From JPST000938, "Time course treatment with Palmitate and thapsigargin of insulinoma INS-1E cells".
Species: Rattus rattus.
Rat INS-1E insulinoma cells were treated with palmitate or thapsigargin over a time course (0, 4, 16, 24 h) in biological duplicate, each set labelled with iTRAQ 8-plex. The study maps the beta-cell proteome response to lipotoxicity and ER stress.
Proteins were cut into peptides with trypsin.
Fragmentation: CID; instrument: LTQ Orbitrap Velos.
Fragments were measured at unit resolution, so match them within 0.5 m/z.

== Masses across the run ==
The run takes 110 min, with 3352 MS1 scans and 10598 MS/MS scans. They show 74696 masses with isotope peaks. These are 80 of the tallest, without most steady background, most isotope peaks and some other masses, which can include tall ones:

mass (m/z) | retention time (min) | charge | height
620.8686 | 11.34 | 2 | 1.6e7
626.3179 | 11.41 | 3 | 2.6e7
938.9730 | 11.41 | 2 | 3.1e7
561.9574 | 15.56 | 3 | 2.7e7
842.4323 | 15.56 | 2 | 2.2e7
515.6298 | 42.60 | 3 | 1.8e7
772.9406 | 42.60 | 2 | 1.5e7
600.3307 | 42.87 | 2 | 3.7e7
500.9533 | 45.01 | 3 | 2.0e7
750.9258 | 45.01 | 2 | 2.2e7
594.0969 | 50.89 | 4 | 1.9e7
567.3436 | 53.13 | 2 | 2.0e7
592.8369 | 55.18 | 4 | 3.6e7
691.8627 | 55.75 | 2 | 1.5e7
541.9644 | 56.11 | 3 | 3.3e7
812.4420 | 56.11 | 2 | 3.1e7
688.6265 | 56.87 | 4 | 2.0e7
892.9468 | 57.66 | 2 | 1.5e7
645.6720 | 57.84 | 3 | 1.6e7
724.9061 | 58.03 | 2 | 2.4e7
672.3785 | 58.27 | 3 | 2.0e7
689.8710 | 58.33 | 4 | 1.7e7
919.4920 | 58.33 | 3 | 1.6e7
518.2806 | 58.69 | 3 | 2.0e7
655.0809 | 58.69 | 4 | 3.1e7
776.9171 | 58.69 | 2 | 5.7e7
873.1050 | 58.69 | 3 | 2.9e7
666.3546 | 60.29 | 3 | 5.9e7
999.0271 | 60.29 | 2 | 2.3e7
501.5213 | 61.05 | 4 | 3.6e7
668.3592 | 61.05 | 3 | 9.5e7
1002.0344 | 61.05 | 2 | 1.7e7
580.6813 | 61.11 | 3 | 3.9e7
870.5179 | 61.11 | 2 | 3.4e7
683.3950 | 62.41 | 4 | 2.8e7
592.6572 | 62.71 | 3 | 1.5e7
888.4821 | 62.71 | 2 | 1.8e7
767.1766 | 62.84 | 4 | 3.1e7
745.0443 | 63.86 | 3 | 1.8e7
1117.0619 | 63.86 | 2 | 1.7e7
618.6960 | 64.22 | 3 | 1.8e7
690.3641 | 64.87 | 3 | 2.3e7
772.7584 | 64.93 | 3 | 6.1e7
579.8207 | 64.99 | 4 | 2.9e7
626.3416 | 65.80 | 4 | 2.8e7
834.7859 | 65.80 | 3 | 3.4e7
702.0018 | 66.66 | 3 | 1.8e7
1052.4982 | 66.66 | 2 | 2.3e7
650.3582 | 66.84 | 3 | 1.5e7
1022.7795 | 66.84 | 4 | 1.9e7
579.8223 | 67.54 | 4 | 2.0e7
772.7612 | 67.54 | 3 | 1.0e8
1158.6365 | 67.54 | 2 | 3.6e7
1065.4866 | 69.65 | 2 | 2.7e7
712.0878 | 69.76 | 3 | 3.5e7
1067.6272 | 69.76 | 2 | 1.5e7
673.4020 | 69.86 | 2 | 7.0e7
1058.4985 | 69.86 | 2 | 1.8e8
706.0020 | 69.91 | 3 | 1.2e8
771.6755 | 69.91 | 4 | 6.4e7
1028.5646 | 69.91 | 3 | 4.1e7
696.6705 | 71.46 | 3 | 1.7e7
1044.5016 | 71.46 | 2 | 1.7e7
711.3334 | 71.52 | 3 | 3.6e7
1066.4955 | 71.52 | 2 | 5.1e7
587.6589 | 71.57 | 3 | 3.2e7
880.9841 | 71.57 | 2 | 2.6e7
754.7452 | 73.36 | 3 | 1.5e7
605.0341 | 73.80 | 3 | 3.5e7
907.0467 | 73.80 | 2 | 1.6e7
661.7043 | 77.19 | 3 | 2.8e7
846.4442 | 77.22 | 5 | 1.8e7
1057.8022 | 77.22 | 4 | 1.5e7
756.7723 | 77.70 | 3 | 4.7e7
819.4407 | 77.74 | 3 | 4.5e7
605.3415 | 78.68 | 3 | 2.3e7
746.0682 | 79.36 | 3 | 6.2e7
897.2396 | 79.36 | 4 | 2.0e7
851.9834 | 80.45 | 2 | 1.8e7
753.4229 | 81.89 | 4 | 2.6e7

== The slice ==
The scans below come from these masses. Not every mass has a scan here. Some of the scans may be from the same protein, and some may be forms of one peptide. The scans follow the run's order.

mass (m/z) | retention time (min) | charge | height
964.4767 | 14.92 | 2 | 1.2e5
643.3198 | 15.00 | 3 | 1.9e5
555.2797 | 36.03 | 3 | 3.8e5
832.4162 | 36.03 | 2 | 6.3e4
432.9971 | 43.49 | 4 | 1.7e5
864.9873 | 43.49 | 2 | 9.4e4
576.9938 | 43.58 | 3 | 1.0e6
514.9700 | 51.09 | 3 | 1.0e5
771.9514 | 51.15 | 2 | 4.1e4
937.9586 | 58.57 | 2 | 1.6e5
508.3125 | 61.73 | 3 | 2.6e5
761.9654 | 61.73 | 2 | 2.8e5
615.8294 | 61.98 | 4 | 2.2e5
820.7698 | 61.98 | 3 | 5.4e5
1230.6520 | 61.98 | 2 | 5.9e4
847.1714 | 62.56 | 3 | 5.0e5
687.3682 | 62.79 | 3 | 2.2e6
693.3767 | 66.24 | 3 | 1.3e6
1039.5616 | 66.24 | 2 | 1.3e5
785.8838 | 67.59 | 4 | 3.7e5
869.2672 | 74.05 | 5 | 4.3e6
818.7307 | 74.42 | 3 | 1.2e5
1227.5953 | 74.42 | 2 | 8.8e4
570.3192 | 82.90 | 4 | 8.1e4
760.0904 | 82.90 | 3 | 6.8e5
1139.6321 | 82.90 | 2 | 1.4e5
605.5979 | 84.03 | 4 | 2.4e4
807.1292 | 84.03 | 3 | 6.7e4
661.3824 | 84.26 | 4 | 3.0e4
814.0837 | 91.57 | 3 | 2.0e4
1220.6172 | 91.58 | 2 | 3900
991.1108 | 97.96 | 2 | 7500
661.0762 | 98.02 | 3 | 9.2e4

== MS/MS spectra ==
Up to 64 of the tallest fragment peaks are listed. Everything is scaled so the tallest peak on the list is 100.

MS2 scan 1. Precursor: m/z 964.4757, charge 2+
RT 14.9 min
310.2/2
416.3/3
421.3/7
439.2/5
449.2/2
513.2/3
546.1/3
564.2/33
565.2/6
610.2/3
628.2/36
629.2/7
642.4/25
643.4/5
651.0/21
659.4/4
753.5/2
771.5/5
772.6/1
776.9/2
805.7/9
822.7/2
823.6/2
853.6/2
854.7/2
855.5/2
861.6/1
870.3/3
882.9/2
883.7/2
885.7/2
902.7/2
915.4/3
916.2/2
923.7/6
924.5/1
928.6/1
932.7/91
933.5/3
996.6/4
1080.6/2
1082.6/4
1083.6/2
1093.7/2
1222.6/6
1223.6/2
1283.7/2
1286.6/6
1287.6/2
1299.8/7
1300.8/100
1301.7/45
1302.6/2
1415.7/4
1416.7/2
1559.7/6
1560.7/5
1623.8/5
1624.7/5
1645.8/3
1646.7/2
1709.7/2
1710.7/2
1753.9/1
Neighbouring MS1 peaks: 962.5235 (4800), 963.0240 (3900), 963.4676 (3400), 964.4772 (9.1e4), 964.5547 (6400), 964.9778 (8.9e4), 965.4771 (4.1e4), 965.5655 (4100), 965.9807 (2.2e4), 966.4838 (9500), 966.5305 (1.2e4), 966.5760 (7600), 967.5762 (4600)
Top hit: (ac)-M(ox)EGHDPK(itraq8)EPEQLR, 99%
Protein: Heterogeneous nuclear ribonucleoprotein A3-like (LOC120096281, A0ABK0LMP4, Rattus norvegicus)
Labelled peaks: 416.3 [y3], 513.2 [b4], 610.2 [b5-18], 628.2 [b5], 629.2 [b5 iso1], 642.4 [y5], 643.4 [y5 iso1], 651.0 [y8^2], 753.5 [y6-18], 771.5 [y6], 772.6 [y6 iso1], 805.7 [y11^2], 870.3 [y12^2], 1286.6 [b8], 1287.6 [b8 iso1], 1300.8 [y8], 1301.7 [y8 iso1], 1415.7 [y9], 1416.7 [y9 iso1], 1623.8 [b11-17], 1624.7 [b11-17 iso1], 1753.9 [b12]

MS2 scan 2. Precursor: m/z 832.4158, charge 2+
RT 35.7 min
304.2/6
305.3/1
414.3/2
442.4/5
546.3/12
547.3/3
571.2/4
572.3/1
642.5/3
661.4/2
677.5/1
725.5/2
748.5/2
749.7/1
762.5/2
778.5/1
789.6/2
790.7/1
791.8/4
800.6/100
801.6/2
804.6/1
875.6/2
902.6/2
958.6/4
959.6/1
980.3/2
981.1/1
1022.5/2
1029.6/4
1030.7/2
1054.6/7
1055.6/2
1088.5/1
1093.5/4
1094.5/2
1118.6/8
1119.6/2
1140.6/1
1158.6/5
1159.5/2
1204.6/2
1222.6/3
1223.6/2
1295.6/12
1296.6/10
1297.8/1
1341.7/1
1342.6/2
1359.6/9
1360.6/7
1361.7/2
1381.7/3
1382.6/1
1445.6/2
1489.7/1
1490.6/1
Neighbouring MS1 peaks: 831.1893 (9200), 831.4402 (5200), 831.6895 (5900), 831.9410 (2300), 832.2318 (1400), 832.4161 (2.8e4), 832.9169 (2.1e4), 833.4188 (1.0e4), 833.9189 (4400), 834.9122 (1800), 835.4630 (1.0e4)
Top hit: (itraq8)-HEAM(ox)ITDLEER, 99%
Protein: Myosin-9 (Myh9, Q62812, Rattus norvegicus)
Labelled peaks: 304.2 [y2], 414.3 [a1], 442.4 [b1], 546.3 [y4], 571.2 [b2], 572.3 [b2 iso1], 642.5 [b3], 762.5 [y6], 789.6 [b4], 790.7 [b4 iso1], 1093.5 [y9], 1094.5 [y9 iso1], 1118.6 [b7], 1119.6 [b7 iso1], 1222.6 [y10], 1223.6 [y10 iso1]

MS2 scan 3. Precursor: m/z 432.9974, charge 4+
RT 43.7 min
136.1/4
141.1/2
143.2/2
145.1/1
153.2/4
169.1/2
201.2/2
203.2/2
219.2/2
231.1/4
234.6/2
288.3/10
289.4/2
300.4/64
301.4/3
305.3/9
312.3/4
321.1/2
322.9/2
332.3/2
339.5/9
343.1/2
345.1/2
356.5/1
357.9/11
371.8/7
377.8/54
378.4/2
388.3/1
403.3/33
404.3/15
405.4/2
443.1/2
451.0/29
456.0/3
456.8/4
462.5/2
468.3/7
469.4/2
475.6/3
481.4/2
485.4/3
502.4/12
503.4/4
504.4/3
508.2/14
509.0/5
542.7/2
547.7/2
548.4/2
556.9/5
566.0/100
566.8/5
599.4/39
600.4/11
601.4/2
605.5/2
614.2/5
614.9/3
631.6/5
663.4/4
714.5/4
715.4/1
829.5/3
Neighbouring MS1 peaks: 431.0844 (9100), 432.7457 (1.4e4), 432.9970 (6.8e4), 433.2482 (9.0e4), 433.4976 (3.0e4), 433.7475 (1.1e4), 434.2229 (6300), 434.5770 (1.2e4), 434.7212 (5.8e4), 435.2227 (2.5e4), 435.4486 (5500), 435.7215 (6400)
Top hit: (itraq8)-YK(itraq8)DDPVDLR, 99%
Protein: Thyroid hormone receptor-associated protein 3 (Thrap3, Q5M7V8, Rattus norvegicus)
Labelled peaks: 136.1 [immonium Y], 288.3 [y2], 300.4 [y5^2], 357.9 [y6^2], 403.3 [y3], 451.0 [b2^2], 468.3 [b1], 469.4 [b1 iso1], 502.4 [y4], 503.4 [y4 iso1], 508.2 [b3^2], 566.0 [b4^2], 599.4 [y5], 600.4 [y5 iso1], 631.6 [y8^2], 714.5 [y6], 715.4 [y6 iso1], 829.5 [y7]

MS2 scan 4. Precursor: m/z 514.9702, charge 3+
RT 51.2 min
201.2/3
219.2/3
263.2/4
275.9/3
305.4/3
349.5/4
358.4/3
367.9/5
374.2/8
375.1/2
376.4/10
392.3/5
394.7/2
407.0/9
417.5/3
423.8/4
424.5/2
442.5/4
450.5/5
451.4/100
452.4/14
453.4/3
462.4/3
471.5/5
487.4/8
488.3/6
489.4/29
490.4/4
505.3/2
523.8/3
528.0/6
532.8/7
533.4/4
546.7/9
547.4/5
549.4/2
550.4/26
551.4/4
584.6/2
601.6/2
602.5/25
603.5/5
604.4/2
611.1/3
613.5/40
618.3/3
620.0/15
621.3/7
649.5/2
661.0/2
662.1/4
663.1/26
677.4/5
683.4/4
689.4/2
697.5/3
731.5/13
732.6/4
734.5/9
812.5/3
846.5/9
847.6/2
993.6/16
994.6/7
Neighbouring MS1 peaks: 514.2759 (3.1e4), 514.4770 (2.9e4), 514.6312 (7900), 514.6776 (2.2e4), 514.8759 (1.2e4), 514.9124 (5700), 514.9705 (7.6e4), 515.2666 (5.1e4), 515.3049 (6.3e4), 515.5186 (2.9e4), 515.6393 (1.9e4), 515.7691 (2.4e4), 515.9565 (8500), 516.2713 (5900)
Top hit: (itraq8)-AILEDM(ox)VK(itraq8), 99%
Protein: Long-chain-fatty-acid--CoA ligase 1 (Acsl1, P18163, Rattus norvegicus)
Labelled peaks: 376.4 [b1], 407.0 [y4^2], 423.8 [b5^2], 451.4 [y1], 452.4 [y1 iso1], 489.4 [b2], 490.4 [b2 iso1], 528.0 [y6^2], 533.4 [y2-17], 546.7 [b7^2], 550.4 [y2], 551.4 [y2 iso1], 602.5 [b3], 603.5 [b3 iso1], 697.5 [y3], 731.5 [b4], 732.6 [b4 iso1], 812.5 [y4], 846.5 [b5], 847.6 [b5 iso1], 993.6 [b6], 994.6 [b6 iso1]

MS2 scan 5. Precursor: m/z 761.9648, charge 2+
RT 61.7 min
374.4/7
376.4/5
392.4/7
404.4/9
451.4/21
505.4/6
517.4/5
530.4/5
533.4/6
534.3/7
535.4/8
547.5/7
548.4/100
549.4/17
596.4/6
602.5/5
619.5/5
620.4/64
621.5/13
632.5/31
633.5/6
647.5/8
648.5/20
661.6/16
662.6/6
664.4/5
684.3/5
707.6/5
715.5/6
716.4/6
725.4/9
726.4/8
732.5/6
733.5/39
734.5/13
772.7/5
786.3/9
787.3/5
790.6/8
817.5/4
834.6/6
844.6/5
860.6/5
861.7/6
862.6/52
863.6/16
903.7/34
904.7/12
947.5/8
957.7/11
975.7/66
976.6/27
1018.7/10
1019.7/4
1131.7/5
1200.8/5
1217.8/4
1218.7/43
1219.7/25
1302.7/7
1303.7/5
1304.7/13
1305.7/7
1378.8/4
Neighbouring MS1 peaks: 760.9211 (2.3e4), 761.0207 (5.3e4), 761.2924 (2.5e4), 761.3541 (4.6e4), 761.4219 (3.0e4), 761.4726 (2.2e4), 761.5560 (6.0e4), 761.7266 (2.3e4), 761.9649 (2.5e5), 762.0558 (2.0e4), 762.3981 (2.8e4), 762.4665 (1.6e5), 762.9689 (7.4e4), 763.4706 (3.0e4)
Top hit: (itraq8)-SLDLEIPK(itraq8), 99%
Protein: Protein arginine methyltransferase 9 (Prmt9, A0A8I6AMT6, Rattus norvegicus)
Labelled peaks: 392.4 [b1], 451.4 [y1], 505.4 [b2], 530.4 [y2-18], 548.4 [y2], 549.4 [y2 iso1], 602.5 [b3-18], 620.4 [b3], 621.5 [b3 iso1], 661.6 [y3], 662.6 [y3 iso1], 715.5 [b4-18], 733.5 [b4], 734.5 [b4 iso1], 790.6 [y4], 834.6 [a5], 844.6 [b5-18], 862.6 [b5], 863.6 [b5 iso1], 903.7 [y5], 904.7 [y5 iso1], 957.7 [b6-18], 975.7 [b6], 976.6 [b6 iso1], 1018.7 [y6], 1019.7 [y6 iso1], 1131.7 [y7]

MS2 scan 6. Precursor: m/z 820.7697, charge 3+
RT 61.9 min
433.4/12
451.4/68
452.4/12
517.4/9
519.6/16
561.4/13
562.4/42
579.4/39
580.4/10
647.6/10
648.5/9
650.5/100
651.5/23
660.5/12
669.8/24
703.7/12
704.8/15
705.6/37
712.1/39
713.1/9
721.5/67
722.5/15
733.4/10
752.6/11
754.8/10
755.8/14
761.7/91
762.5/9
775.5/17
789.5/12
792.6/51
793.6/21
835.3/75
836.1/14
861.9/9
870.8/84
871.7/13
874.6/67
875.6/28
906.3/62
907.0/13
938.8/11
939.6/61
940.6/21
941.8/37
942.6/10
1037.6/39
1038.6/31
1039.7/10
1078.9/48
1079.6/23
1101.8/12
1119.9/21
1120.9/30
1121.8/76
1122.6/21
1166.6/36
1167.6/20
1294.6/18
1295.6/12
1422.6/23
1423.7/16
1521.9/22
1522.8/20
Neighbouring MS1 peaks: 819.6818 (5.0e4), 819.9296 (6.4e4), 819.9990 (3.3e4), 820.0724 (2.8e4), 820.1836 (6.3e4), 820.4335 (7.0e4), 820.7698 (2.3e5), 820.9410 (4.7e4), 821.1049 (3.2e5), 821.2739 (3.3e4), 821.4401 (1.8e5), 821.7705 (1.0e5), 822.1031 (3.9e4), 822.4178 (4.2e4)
Top hit: (itraq8)-QNLDVYEQQVM(ox)AAAQK(itraq8), 99%
Protein: Biotinidase (Btd, Q5FVF9, Rattus norvegicus)
Labelled peaks: 433.4 [b1], 451.4 [y1], 452.4 [y1 iso1], 561.4 [y2-18], 579.4 [y2], 580.4 [y2 iso1], 650.5 [y3], 651.5 [y3 iso1], 660.5 [b3], 712.1 [b9^2], 721.5 [y4], 722.5 [y4 iso1], 752.6 [b10-18^2], 761.7 [b10^2], 775.5 [b4], 792.6 [y5], 793.6 [y5 iso1], 835.3 [b11^2], 870.8 [b12^2], 874.6 [b5], 875.6 [b5 iso1], 906.3 [b13^2], 939.6 [y6], 940.6 [y6 iso1], 941.8 [b14^2], 1037.6 [b6], 1038.6 [y7], 1039.7 [y7 iso1], 1166.6 [b7 or y8], 1294.6 [b8 or y9], 1521.9 [b10], 1522.8 [b10 iso1]

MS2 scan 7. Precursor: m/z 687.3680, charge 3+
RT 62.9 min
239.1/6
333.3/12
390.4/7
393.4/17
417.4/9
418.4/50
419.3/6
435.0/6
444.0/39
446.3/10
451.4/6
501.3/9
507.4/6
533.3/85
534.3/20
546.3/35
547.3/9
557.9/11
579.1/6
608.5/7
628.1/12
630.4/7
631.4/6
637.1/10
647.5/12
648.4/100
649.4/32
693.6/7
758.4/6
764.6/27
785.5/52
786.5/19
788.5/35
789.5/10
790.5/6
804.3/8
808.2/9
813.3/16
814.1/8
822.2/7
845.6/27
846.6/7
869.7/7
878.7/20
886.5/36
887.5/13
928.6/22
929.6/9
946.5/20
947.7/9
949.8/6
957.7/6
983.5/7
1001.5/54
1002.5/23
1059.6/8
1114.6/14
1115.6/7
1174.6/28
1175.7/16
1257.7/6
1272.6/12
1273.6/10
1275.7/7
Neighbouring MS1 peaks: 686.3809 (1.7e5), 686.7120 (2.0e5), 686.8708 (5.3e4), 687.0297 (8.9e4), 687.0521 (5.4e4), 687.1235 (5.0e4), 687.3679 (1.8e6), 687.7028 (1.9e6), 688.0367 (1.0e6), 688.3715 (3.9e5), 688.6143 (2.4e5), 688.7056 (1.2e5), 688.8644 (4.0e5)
Top hit: (itraq8)-IQELGTLDTHDSLGTR, 99%
Protein: PIH1 domain-containing protein 1 (Pih1d1, Q4V7F5, Rattus norvegicus)
Labelled peaks: 333.3 [y3], 390.4 [a1], 393.4 [y7^2], 418.4 [b1], 419.3 [b1 iso1], 444.0 [y8^2], 446.3 [y4], 501.3 [y9^2], 533.3 [y5], 534.3 [y5 iso1], 546.3 [b2], 547.3 [b2 iso1], 557.9 [y10^2], 579.1 [b8-18^2], 608.5 [y11^2], 628.1 [y12-18^2], 630.4 [y6-18], 637.1 [y12^2], 647.5 [a3], 648.4 [y6], 649.4 [y6 iso1], 693.6 [y13^2], 764.6 [b11^2], 785.5 [y7], 786.5 [y7 iso1], 788.5 [b4], 789.5 [b4 iso1], 808.2 [b12^2], 822.2 [y15^2], 845.6 [b5], 846.6 [b5 iso1], 886.5 [y8], 887.5 [y8 iso1], 928.6 [b6-18], 946.5 [b6], 947.7 [b6 iso1], 983.5 [y9-18], 1001.5 [y9], 1002.5 [y9 iso1], 1059.6 [b7], 1114.6 [y10], 1115.6 [y10 iso1], 1174.6 [b8], 1175.7 [b8 iso1], 1257.7 [b9-18], 1272.6 [y12], 1273.6 [y12 iso1], 1275.7 [b9]

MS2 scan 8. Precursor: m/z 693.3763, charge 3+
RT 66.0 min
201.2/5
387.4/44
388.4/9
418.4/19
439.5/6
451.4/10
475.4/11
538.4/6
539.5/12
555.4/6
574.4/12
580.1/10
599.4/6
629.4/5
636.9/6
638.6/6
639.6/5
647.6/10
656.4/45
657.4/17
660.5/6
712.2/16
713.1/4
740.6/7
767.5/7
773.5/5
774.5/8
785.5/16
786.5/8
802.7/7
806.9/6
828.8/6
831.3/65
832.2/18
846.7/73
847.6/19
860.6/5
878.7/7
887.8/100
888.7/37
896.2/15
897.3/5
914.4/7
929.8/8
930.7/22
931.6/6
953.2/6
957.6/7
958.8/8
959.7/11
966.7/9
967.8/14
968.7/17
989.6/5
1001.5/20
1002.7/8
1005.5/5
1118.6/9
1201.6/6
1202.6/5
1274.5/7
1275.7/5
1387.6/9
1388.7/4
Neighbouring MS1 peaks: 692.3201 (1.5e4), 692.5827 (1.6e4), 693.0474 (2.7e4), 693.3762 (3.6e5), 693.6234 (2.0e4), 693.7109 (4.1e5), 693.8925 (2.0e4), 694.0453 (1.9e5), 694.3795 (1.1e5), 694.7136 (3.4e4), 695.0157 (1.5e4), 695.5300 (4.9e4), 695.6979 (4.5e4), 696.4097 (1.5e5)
Top hit: (itraq8)-LGVFRAESEEGPDVLR, 99%
Protein: Protein transport protein SEC23 (Sec23b, A0A8I5ZKS5, Rattus norvegicus)
Labelled peaks: 387.4 [y3], 388.4 [y3 iso1], 418.4 [b1], 439.5 [b5^2], 475.4 [b2], 539.5 [b7^2], 574.4 [b3], 599.4 [y5], 647.6 [b9^2], 656.4 [y6], 657.4 [y6 iso1], 712.2 [b10^2], 740.6 [b11^2], 767.5 [y7-18], 785.5 [y7], 786.5 [y7 iso1], 802.7 [y14^2], 831.3 [y15^2], 846.7 [b13^2], 860.6 [b5-17], 896.2 [b14^2], 914.4 [y8], 1001.5 [y9], 1002.7 [y9 iso1], 1201.6 [y11], 1202.6 [y11 iso1]

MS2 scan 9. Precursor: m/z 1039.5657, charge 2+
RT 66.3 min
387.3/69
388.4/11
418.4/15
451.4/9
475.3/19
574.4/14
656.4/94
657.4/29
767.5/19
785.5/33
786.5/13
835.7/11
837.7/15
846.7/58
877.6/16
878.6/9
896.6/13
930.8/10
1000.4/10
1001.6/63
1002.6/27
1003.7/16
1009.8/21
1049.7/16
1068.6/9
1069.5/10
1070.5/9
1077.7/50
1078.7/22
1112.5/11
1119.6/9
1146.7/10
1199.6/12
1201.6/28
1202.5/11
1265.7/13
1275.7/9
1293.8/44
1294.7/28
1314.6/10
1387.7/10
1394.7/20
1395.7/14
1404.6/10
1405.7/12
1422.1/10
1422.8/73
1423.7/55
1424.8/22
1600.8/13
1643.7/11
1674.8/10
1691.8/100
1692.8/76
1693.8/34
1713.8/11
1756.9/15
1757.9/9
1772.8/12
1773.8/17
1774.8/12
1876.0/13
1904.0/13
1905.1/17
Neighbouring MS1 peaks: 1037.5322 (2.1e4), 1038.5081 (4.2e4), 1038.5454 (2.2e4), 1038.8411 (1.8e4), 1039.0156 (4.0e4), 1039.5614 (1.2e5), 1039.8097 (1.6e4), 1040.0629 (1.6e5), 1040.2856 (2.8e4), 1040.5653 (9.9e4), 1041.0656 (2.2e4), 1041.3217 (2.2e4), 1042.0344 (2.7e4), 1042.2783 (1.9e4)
Same neutral mass as scan 8, in a different charge state and at about the same time. Shared peaks include scan 8's b2, b3, b13^2, y3, y6, y7, y9 and y11.
Top hit: (itraq8)-LGVFRAESEEGPDVLR, 99%
Protein: Protein transport protein SEC23 (Sec23b, A0A8I5ZKS5, Rattus norvegicus)
Labelled peaks: 387.3 [y3], 388.4 [y3 iso1], 418.4 [b1], 475.3 [b2], 574.4 [b3], 656.4 [y6], 657.4 [y6 iso1], 767.5 [y7-18], 785.5 [y7], 786.5 [y7 iso1], 846.7 [b13^2], 877.6 [b5], 878.6 [b5 iso1], 930.8 [b6-18], 1001.6 [y9], 1002.6 [y9 iso1], 1049.7 [a7], 1077.7 [b7], 1078.7 [b7 iso1], 1112.5 [y10-18], 1146.7 [b8-18], 1201.6 [y11], 1202.5 [y11 iso1], 1265.7 [a9], 1275.7 [b9-18], 1293.8 [b9], 1294.7 [b9 iso1], 1405.7 [b10-17], 1422.8 [b10], 1423.7 [b10 iso1], 1674.8 [b13-17], 1691.8 [b13], 1692.8 [b13 iso1], 1773.8 [b14-17], 1774.8 [b14-17 iso1], 1904.0 [b15], 1905.1 [b15 iso1]

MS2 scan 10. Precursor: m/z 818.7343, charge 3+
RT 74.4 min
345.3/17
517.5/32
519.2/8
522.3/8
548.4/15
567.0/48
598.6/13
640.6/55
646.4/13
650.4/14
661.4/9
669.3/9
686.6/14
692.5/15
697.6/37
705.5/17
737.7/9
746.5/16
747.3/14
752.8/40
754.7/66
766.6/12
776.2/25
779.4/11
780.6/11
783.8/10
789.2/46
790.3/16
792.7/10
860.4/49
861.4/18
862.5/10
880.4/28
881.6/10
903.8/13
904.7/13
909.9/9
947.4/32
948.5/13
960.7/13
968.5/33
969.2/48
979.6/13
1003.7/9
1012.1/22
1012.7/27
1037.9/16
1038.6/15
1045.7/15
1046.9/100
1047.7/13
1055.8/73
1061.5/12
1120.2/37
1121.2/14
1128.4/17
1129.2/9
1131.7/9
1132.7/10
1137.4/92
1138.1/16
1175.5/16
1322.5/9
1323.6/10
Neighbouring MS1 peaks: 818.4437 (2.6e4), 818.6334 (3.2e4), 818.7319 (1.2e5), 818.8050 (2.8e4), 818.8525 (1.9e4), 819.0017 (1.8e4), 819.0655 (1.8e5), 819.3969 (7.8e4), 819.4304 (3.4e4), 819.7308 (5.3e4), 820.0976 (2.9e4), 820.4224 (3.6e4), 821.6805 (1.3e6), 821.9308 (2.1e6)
Top hit: (itraq8)-RSPFLQVFNNSPDESSYY, 99%
Protein: Protein transport protein SEC23 (Sec23b, A0A8I5ZKS5, Rattus norvegicus)
Labelled peaks: 345.3 [y2], 517.5 [b6^2], 519.2 [y4], 548.4 [b2], 567.0 [b7^2], 640.6 [b8^2], 697.6 [b9^2], 754.7 [b10^2], 789.2 [b11-18^2], 792.7 [b4], 860.4 [y7], 861.4 [y7 iso1], 947.4 [y8], 948.5 [y8 iso1], 968.5 [b14^2], 1012.1 [b15^2], 1046.9 [b16-18^2], 1055.8 [b16^2], 1061.5 [y9], 1128.4 [b17-18^2], 1132.7 [b7], 1137.4 [b17^2], 1175.5 [y10], 1322.5 [y11]

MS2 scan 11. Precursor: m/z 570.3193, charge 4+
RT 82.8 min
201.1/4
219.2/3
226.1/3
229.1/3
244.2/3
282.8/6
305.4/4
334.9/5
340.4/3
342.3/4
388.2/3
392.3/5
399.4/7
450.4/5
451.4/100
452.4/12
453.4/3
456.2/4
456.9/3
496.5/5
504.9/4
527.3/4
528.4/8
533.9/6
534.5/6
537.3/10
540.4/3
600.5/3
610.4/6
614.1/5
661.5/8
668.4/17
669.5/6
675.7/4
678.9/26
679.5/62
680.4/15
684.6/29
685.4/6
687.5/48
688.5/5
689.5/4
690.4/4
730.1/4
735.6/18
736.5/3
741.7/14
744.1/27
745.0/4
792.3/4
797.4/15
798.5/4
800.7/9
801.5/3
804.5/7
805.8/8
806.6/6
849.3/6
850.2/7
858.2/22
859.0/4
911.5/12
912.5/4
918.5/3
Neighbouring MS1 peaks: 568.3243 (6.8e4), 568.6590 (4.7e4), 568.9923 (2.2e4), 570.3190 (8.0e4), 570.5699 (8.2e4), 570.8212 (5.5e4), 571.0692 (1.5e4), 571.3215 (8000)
Top hit: (itraq8)-SYLENPAFM(ox)LLDLK(itraq8), 99%
Protein: Dihydrolipoamide acetyltransferase component of pyruvate dehydrogenase complex (Dbt, F7EMY8, Rattus norvegicus)
Labelled peaks: 392.3 [b1], 451.4 [y1], 452.4 [y1 iso1], 537.3 [b2-18], 600.5 [y7^2], 661.5 [y3-18], 668.4 [b3], 669.5 [b3 iso1], 679.5 [y3], 680.4 [y3 iso1], 684.6 [y9^2], 687.5 [b9^2], 741.7 [y10^2], 744.1 [b10^2], 797.4 [b4], 798.5 [b4 iso1], 800.7 [b11^2], 858.2 [b12^2], 911.5 [b5], 912.5 [b5 iso1]

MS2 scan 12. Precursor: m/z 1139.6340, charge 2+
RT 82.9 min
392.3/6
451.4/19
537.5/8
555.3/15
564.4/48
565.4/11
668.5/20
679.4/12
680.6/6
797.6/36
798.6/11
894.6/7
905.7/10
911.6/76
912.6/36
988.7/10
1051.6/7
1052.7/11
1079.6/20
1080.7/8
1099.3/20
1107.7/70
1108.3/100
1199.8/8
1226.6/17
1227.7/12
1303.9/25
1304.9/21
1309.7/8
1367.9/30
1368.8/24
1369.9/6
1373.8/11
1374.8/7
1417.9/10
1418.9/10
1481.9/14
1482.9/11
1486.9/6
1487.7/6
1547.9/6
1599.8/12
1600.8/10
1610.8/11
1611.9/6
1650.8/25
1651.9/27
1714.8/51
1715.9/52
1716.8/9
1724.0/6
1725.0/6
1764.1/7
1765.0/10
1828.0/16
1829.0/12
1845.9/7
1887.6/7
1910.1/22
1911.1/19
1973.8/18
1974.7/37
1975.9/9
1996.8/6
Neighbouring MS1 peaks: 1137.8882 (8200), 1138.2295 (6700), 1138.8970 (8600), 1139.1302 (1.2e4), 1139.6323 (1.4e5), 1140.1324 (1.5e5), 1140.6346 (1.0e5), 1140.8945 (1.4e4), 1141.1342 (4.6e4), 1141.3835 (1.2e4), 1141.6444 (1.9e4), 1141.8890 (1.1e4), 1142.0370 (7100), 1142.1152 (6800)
The same neutral mass as scan 11, at another charge and at about the same time. Shared peaks include that scan's b1, b3, b4, b5, y1 and y3.
Top hit: (itraq8)-SYLENPAFM(ox)LLDLK(itraq8), 99%
Protein: Dihydrolipoamide acetyltransferase component of pyruvate dehydrogenase complex (Dbt, F7EMY8, Rattus norvegicus)
Labelled peaks: 392.3 [b1], 451.4 [y1], 537.5 [b2-18], 555.3 [b2], 564.4 [y2], 565.4 [y2 iso1], 668.5 [b3], 679.4 [y3], 680.6 [y3 iso1], 797.6 [b4], 798.6 [b4 iso1], 894.6 [b5-17], 905.7 [y5], 911.6 [b5], 912.6 [b5 iso1], 1051.6 [a7], 1052.7 [y6], 1079.6 [b7], 1080.7 [b7 iso1], 1199.8 [y7], 1226.6 [b8], 1227.7 [b8 iso1], 1367.9 [y9], 1368.8 [y9 iso1], 1373.8 [b9], 1374.8 [b9 iso1], 1481.9 [y10], 1482.9 [y10 iso1], 1486.9 [b10], 1487.7 [b10 iso1], 1599.8 [b11], 1600.8 [b11 iso1], 1610.8 [y11], 1611.9 [y11 iso1], 1714.8 [b12], 1715.9 [b12 iso1], 1724.0 [y12], 1725.0 [y12 iso1], 1828.0 [b13], 1829.0 [b13 iso1]

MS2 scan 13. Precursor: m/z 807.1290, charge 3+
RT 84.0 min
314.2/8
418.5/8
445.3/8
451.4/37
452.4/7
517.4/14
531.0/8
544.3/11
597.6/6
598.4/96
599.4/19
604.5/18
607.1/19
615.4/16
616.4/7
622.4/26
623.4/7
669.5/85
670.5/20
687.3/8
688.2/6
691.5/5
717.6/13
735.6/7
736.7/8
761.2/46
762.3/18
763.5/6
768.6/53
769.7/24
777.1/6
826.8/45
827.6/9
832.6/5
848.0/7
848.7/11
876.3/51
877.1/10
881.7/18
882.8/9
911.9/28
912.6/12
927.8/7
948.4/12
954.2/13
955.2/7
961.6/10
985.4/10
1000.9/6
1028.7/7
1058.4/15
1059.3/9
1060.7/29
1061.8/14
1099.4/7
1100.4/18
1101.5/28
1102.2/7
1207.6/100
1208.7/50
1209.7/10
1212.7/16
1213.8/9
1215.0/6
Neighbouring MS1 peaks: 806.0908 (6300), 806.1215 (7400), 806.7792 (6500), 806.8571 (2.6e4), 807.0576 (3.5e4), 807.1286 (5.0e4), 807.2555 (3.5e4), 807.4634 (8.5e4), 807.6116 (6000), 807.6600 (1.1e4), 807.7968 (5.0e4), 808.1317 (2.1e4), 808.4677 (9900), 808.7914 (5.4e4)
Top hit: (itraq8)-LVTVDEVM(ox)PSFLVAFK(itraq8), 99%
Protein: Octanoyl-[acyl-carrier-protein]:protein N-octanoyltransferase LIPT2, mitochondrial (Lipt2, A6I6L6, Rattus norvegicus)
Labelled peaks: 418.5 [b1], 451.4 [y1], 452.4 [y1 iso1], 517.4 [b2], 598.4 [y2], 599.4 [y2 iso1], 604.5 [b8^2], 607.1 [y8^2], 669.5 [y3], 670.5 [y3 iso1], 717.6 [b4], 761.2 [b11-18^2], 768.6 [y4], 769.7 [y4 iso1], 826.8 [b12^2], 832.6 [b5], 876.3 [b13^2], 881.7 [y5], 882.8 [y5 iso1], 911.9 [b14^2], 961.6 [b6], 985.4 [b15^2], 1028.7 [y6], 1060.7 [b7], 1061.8 [b7 iso1], 1207.6 [b8], 1208.7 [b8 iso1], 1212.7 [y8], 1213.8 [y8 iso1]

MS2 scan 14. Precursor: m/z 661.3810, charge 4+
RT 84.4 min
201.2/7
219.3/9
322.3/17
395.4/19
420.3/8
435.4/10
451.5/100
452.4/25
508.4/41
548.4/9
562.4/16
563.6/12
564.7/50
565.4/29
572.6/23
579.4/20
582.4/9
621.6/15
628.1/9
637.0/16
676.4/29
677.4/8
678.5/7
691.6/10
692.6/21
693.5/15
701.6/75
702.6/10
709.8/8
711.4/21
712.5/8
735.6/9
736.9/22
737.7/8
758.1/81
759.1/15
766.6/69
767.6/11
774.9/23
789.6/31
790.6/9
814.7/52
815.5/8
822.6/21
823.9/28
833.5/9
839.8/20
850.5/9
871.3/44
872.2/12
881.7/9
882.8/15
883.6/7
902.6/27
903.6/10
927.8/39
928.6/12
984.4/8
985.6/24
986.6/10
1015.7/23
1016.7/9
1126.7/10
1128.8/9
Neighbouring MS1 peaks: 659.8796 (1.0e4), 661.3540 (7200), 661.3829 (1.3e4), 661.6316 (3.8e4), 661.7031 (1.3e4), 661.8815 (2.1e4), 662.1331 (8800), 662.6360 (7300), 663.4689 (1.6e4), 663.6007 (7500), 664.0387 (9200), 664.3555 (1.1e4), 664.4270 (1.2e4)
Top hit: (itraq8)-DQQILLLLEEK(itraq8)EM(ox)IFR, 99%
Protein: A-kinase anchor protein 13 (Akap13, F1M3G7, Rattus norvegicus)
Labelled peaks: 322.3 [y2], 420.3 [b1], 435.4 [y3], 508.4 [b6^2], 548.4 [b2], 572.6 [y6^2], 582.4 [y4], 621.6 [b8^2], 637.0 [y7^2], 676.4 [b3], 677.4 [b3 iso1], 692.6 [y8-18^2], 701.6 [y8^2], 711.4 [y5], 712.5 [y5 iso1], 758.1 [y9^2], 789.6 [b4], 790.6 [b4 iso1], 814.7 [y10^2], 871.3 [y11^2], 902.6 [b5], 903.6 [b5 iso1], 927.8 [y12^2], 984.4 [y13^2], 1015.7 [b6], 1016.7 [b6 iso1], 1126.7 [y6-17], 1128.8 [b7]

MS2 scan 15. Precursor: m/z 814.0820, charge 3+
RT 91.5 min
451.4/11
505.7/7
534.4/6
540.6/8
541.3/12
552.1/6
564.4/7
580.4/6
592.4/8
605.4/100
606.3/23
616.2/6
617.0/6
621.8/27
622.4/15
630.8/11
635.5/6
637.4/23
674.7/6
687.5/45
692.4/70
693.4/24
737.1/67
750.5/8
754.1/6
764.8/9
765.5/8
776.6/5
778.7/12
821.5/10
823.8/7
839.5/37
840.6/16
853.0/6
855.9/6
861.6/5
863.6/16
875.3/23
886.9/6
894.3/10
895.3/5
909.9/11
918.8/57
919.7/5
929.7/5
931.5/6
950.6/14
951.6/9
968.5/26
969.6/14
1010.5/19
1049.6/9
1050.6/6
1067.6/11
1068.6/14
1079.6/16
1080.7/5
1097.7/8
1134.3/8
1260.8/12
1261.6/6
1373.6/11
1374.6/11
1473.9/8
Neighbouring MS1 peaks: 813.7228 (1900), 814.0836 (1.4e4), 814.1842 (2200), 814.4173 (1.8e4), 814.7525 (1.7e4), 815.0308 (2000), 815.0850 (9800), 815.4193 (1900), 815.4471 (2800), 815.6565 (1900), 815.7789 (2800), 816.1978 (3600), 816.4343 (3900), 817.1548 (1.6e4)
Top hit: (itraq8)-SAATDIFSYLVEFSPSM(ox)VR, 99%
Protein: RCG23322, isoform CRA_a (Ppp4r3b, A6JQA6, Rattus norvegicus)
Labelled peaks: 605.4 [y5], 606.3 [y5 iso1], 621.8 [b9-18^2], 630.8 [b9^2], 635.5 [b4], 687.5 [b10^2], 692.4 [y6], 693.4 [y6 iso1], 737.1 [b11^2], 750.5 [b5], 821.5 [y7-18], 839.5 [y7], 840.6 [y7 iso1], 863.6 [b6], 875.3 [b13^2], 918.8 [b14^2], 950.6 [y8-18], 951.6 [y8-18 iso1], 968.5 [y8], 969.6 [y8 iso1], 1010.5 [b7 or b16^2], 1049.6 [y9-18], 1067.6 [y9], 1079.6 [b8-18], 1080.7 [b8-18 iso1], 1097.7 [b8], 1260.8 [b9], 1373.6 [b10], 1374.6 [b10 iso1]

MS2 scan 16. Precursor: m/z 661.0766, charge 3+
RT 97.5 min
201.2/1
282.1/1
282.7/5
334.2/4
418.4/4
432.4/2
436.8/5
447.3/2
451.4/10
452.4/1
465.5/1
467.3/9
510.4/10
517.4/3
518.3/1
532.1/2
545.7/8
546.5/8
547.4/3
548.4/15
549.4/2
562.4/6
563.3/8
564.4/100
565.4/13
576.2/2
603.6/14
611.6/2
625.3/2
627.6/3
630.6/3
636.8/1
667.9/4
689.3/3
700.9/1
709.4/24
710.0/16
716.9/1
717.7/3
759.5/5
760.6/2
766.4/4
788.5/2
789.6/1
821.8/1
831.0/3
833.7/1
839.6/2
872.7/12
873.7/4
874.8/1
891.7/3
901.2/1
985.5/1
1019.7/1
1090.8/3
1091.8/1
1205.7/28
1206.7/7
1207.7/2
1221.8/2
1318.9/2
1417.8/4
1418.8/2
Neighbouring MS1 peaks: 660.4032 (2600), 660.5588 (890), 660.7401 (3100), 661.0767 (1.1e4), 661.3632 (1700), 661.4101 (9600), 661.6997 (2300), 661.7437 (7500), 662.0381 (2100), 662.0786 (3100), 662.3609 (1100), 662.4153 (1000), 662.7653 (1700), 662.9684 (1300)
Top hit: (itraq8)-IVLELFADIVP(ox)K(itraq8), 90%
Protein: Peptidyl-prolyl cis-trans isomerase D (Ppid, Q6DGG0, Rattus norvegicus)
Labelled peaks: 282.7 [y2^2], 418.4 [b1], 451.4 [y1], 452.4 [y1 iso1], 510.4 [b6^2], 517.4 [b2], 518.3 [b2 iso1], 564.4 [y2], 565.4 [y2 iso1], 603.6 [b8^2], 630.6 [b3], 709.4 [b10^2], 872.7 [b5], 873.7 [b5 iso1], 1019.7 [b6], 1090.8 [b7], 1091.8 [b7 iso1], 1205.7 [b8], 1206.7 [b8 iso1], 1318.9 [b9], 1417.8 [b10], 1418.8 [b10 iso1]

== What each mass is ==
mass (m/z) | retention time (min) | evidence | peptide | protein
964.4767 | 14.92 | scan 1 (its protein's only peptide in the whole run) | (ac)-M(ox)EGHDPK(itraq8)EPEQLR | Heterogeneous nuclear ribonucleoprotein A3-like (A0ABK0LMP4) (rests on one peptide)
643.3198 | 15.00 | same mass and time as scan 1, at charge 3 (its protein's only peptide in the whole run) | (ac)-M(ox)EGHDPK(itraq8)EPEQLR | Heterogeneous nuclear ribonucleoprotein A3-like (A0ABK0LMP4) (rests on one peptide)
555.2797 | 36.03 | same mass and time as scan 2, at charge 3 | (itraq8)-HEAM(ox)ITDLEER | Myh9
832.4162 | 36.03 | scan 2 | (itraq8)-HEAM(ox)ITDLEER | Myh9
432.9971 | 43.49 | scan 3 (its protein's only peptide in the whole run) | (itraq8)-YK(itraq8)DDPVDLR | Thrap3 (rests on one peptide)
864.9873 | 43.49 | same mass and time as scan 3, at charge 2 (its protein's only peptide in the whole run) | (itraq8)-YK(itraq8)DDPVDLR | Thrap3 (rests on one peptide)
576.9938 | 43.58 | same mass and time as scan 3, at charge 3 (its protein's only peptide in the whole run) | (itraq8)-YK(itraq8)DDPVDLR | Thrap3 (rests on one peptide)
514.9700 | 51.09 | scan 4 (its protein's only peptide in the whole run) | (itraq8)-AILEDM(ox)VK(itraq8) | Acsl1 (rests on one peptide)
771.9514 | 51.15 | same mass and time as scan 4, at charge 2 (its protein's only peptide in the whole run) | (itraq8)-AILEDM(ox)VK(itraq8) | Acsl1 (rests on one peptide)
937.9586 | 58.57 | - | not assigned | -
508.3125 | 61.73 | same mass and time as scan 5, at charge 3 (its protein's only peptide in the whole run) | (itraq8)-SLDLEIPK(itraq8) | Prmt9 (rests on one peptide)
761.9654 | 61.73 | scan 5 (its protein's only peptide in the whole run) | (itraq8)-SLDLEIPK(itraq8) | Prmt9 (rests on one peptide)
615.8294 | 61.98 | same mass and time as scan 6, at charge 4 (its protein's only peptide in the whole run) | (itraq8)-QNLDVYEQQVM(ox)AAAQK(itraq8) | Btd (rests on one peptide)
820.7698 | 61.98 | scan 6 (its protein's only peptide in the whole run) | (itraq8)-QNLDVYEQQVM(ox)AAAQK(itraq8) | Btd (rests on one peptide)
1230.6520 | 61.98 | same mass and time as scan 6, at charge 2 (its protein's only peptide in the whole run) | (itraq8)-QNLDVYEQQVM(ox)AAAQK(itraq8) | Btd (rests on one peptide)
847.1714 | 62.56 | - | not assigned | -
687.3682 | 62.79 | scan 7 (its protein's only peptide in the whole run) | (itraq8)-IQELGTLDTHDSLGTR | Pih1d1 (rests on one peptide)
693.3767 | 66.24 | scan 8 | (itraq8)-LGVFRAESEEGPDVLR | Sec23b
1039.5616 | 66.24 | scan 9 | (itraq8)-LGVFRAESEEGPDVLR | Sec23b
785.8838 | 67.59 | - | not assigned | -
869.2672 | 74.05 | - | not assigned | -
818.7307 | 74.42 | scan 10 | (itraq8)-RSPFLQVFNNSPDESSYY | Sec23b
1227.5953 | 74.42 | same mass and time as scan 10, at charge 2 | (itraq8)-RSPFLQVFNNSPDESSYY | Sec23b
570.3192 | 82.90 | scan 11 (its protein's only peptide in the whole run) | (itraq8)-SYLENPAFM(ox)LLDLK(itraq8) | Dbt (rests on one peptide)
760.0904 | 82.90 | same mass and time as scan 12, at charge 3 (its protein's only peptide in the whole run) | (itraq8)-SYLENPAFM(ox)LLDLK(itraq8) | Dbt (rests on one peptide)
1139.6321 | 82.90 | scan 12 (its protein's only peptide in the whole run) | (itraq8)-SYLENPAFM(ox)LLDLK(itraq8) | Dbt (rests on one peptide)
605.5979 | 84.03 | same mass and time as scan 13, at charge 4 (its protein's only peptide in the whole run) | (itraq8)-LVTVDEVM(ox)PSFLVAFK(itraq8) | Lipt2 (rests on one peptide)
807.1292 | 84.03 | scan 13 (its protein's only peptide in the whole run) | (itraq8)-LVTVDEVM(ox)PSFLVAFK(itraq8) | Lipt2 (rests on one peptide)
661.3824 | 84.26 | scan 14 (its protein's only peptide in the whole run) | (itraq8)-DQQILLLLEEK(itraq8)EM(ox)IFR | Akap13 (rests on one peptide)
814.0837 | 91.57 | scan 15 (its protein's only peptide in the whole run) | (itraq8)-SAATDIFSYLVEFSPSM(ox)VR | Ppp4r3b (rests on one peptide)
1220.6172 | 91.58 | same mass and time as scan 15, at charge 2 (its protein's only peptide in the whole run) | (itraq8)-SAATDIFSYLVEFSPSM(ox)VR | Ppp4r3b (rests on one peptide)
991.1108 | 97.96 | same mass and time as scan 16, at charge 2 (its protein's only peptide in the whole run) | (itraq8)-IVLELFADIVP(ox)K(itraq8) | Ppid (rests on one peptide)
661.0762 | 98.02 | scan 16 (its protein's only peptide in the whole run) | (itraq8)-IVLELFADIVP(ox)K(itraq8) | Ppid (rests on one peptide)

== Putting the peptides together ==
- Scans 8, 9 and 10: 2 peptides of Protein transport protein SEC23 (Sec23b, A0A8I5ZKS5, Rattus norvegicus). These scans cover residues 531-546 and 588-605 of its 767 residues.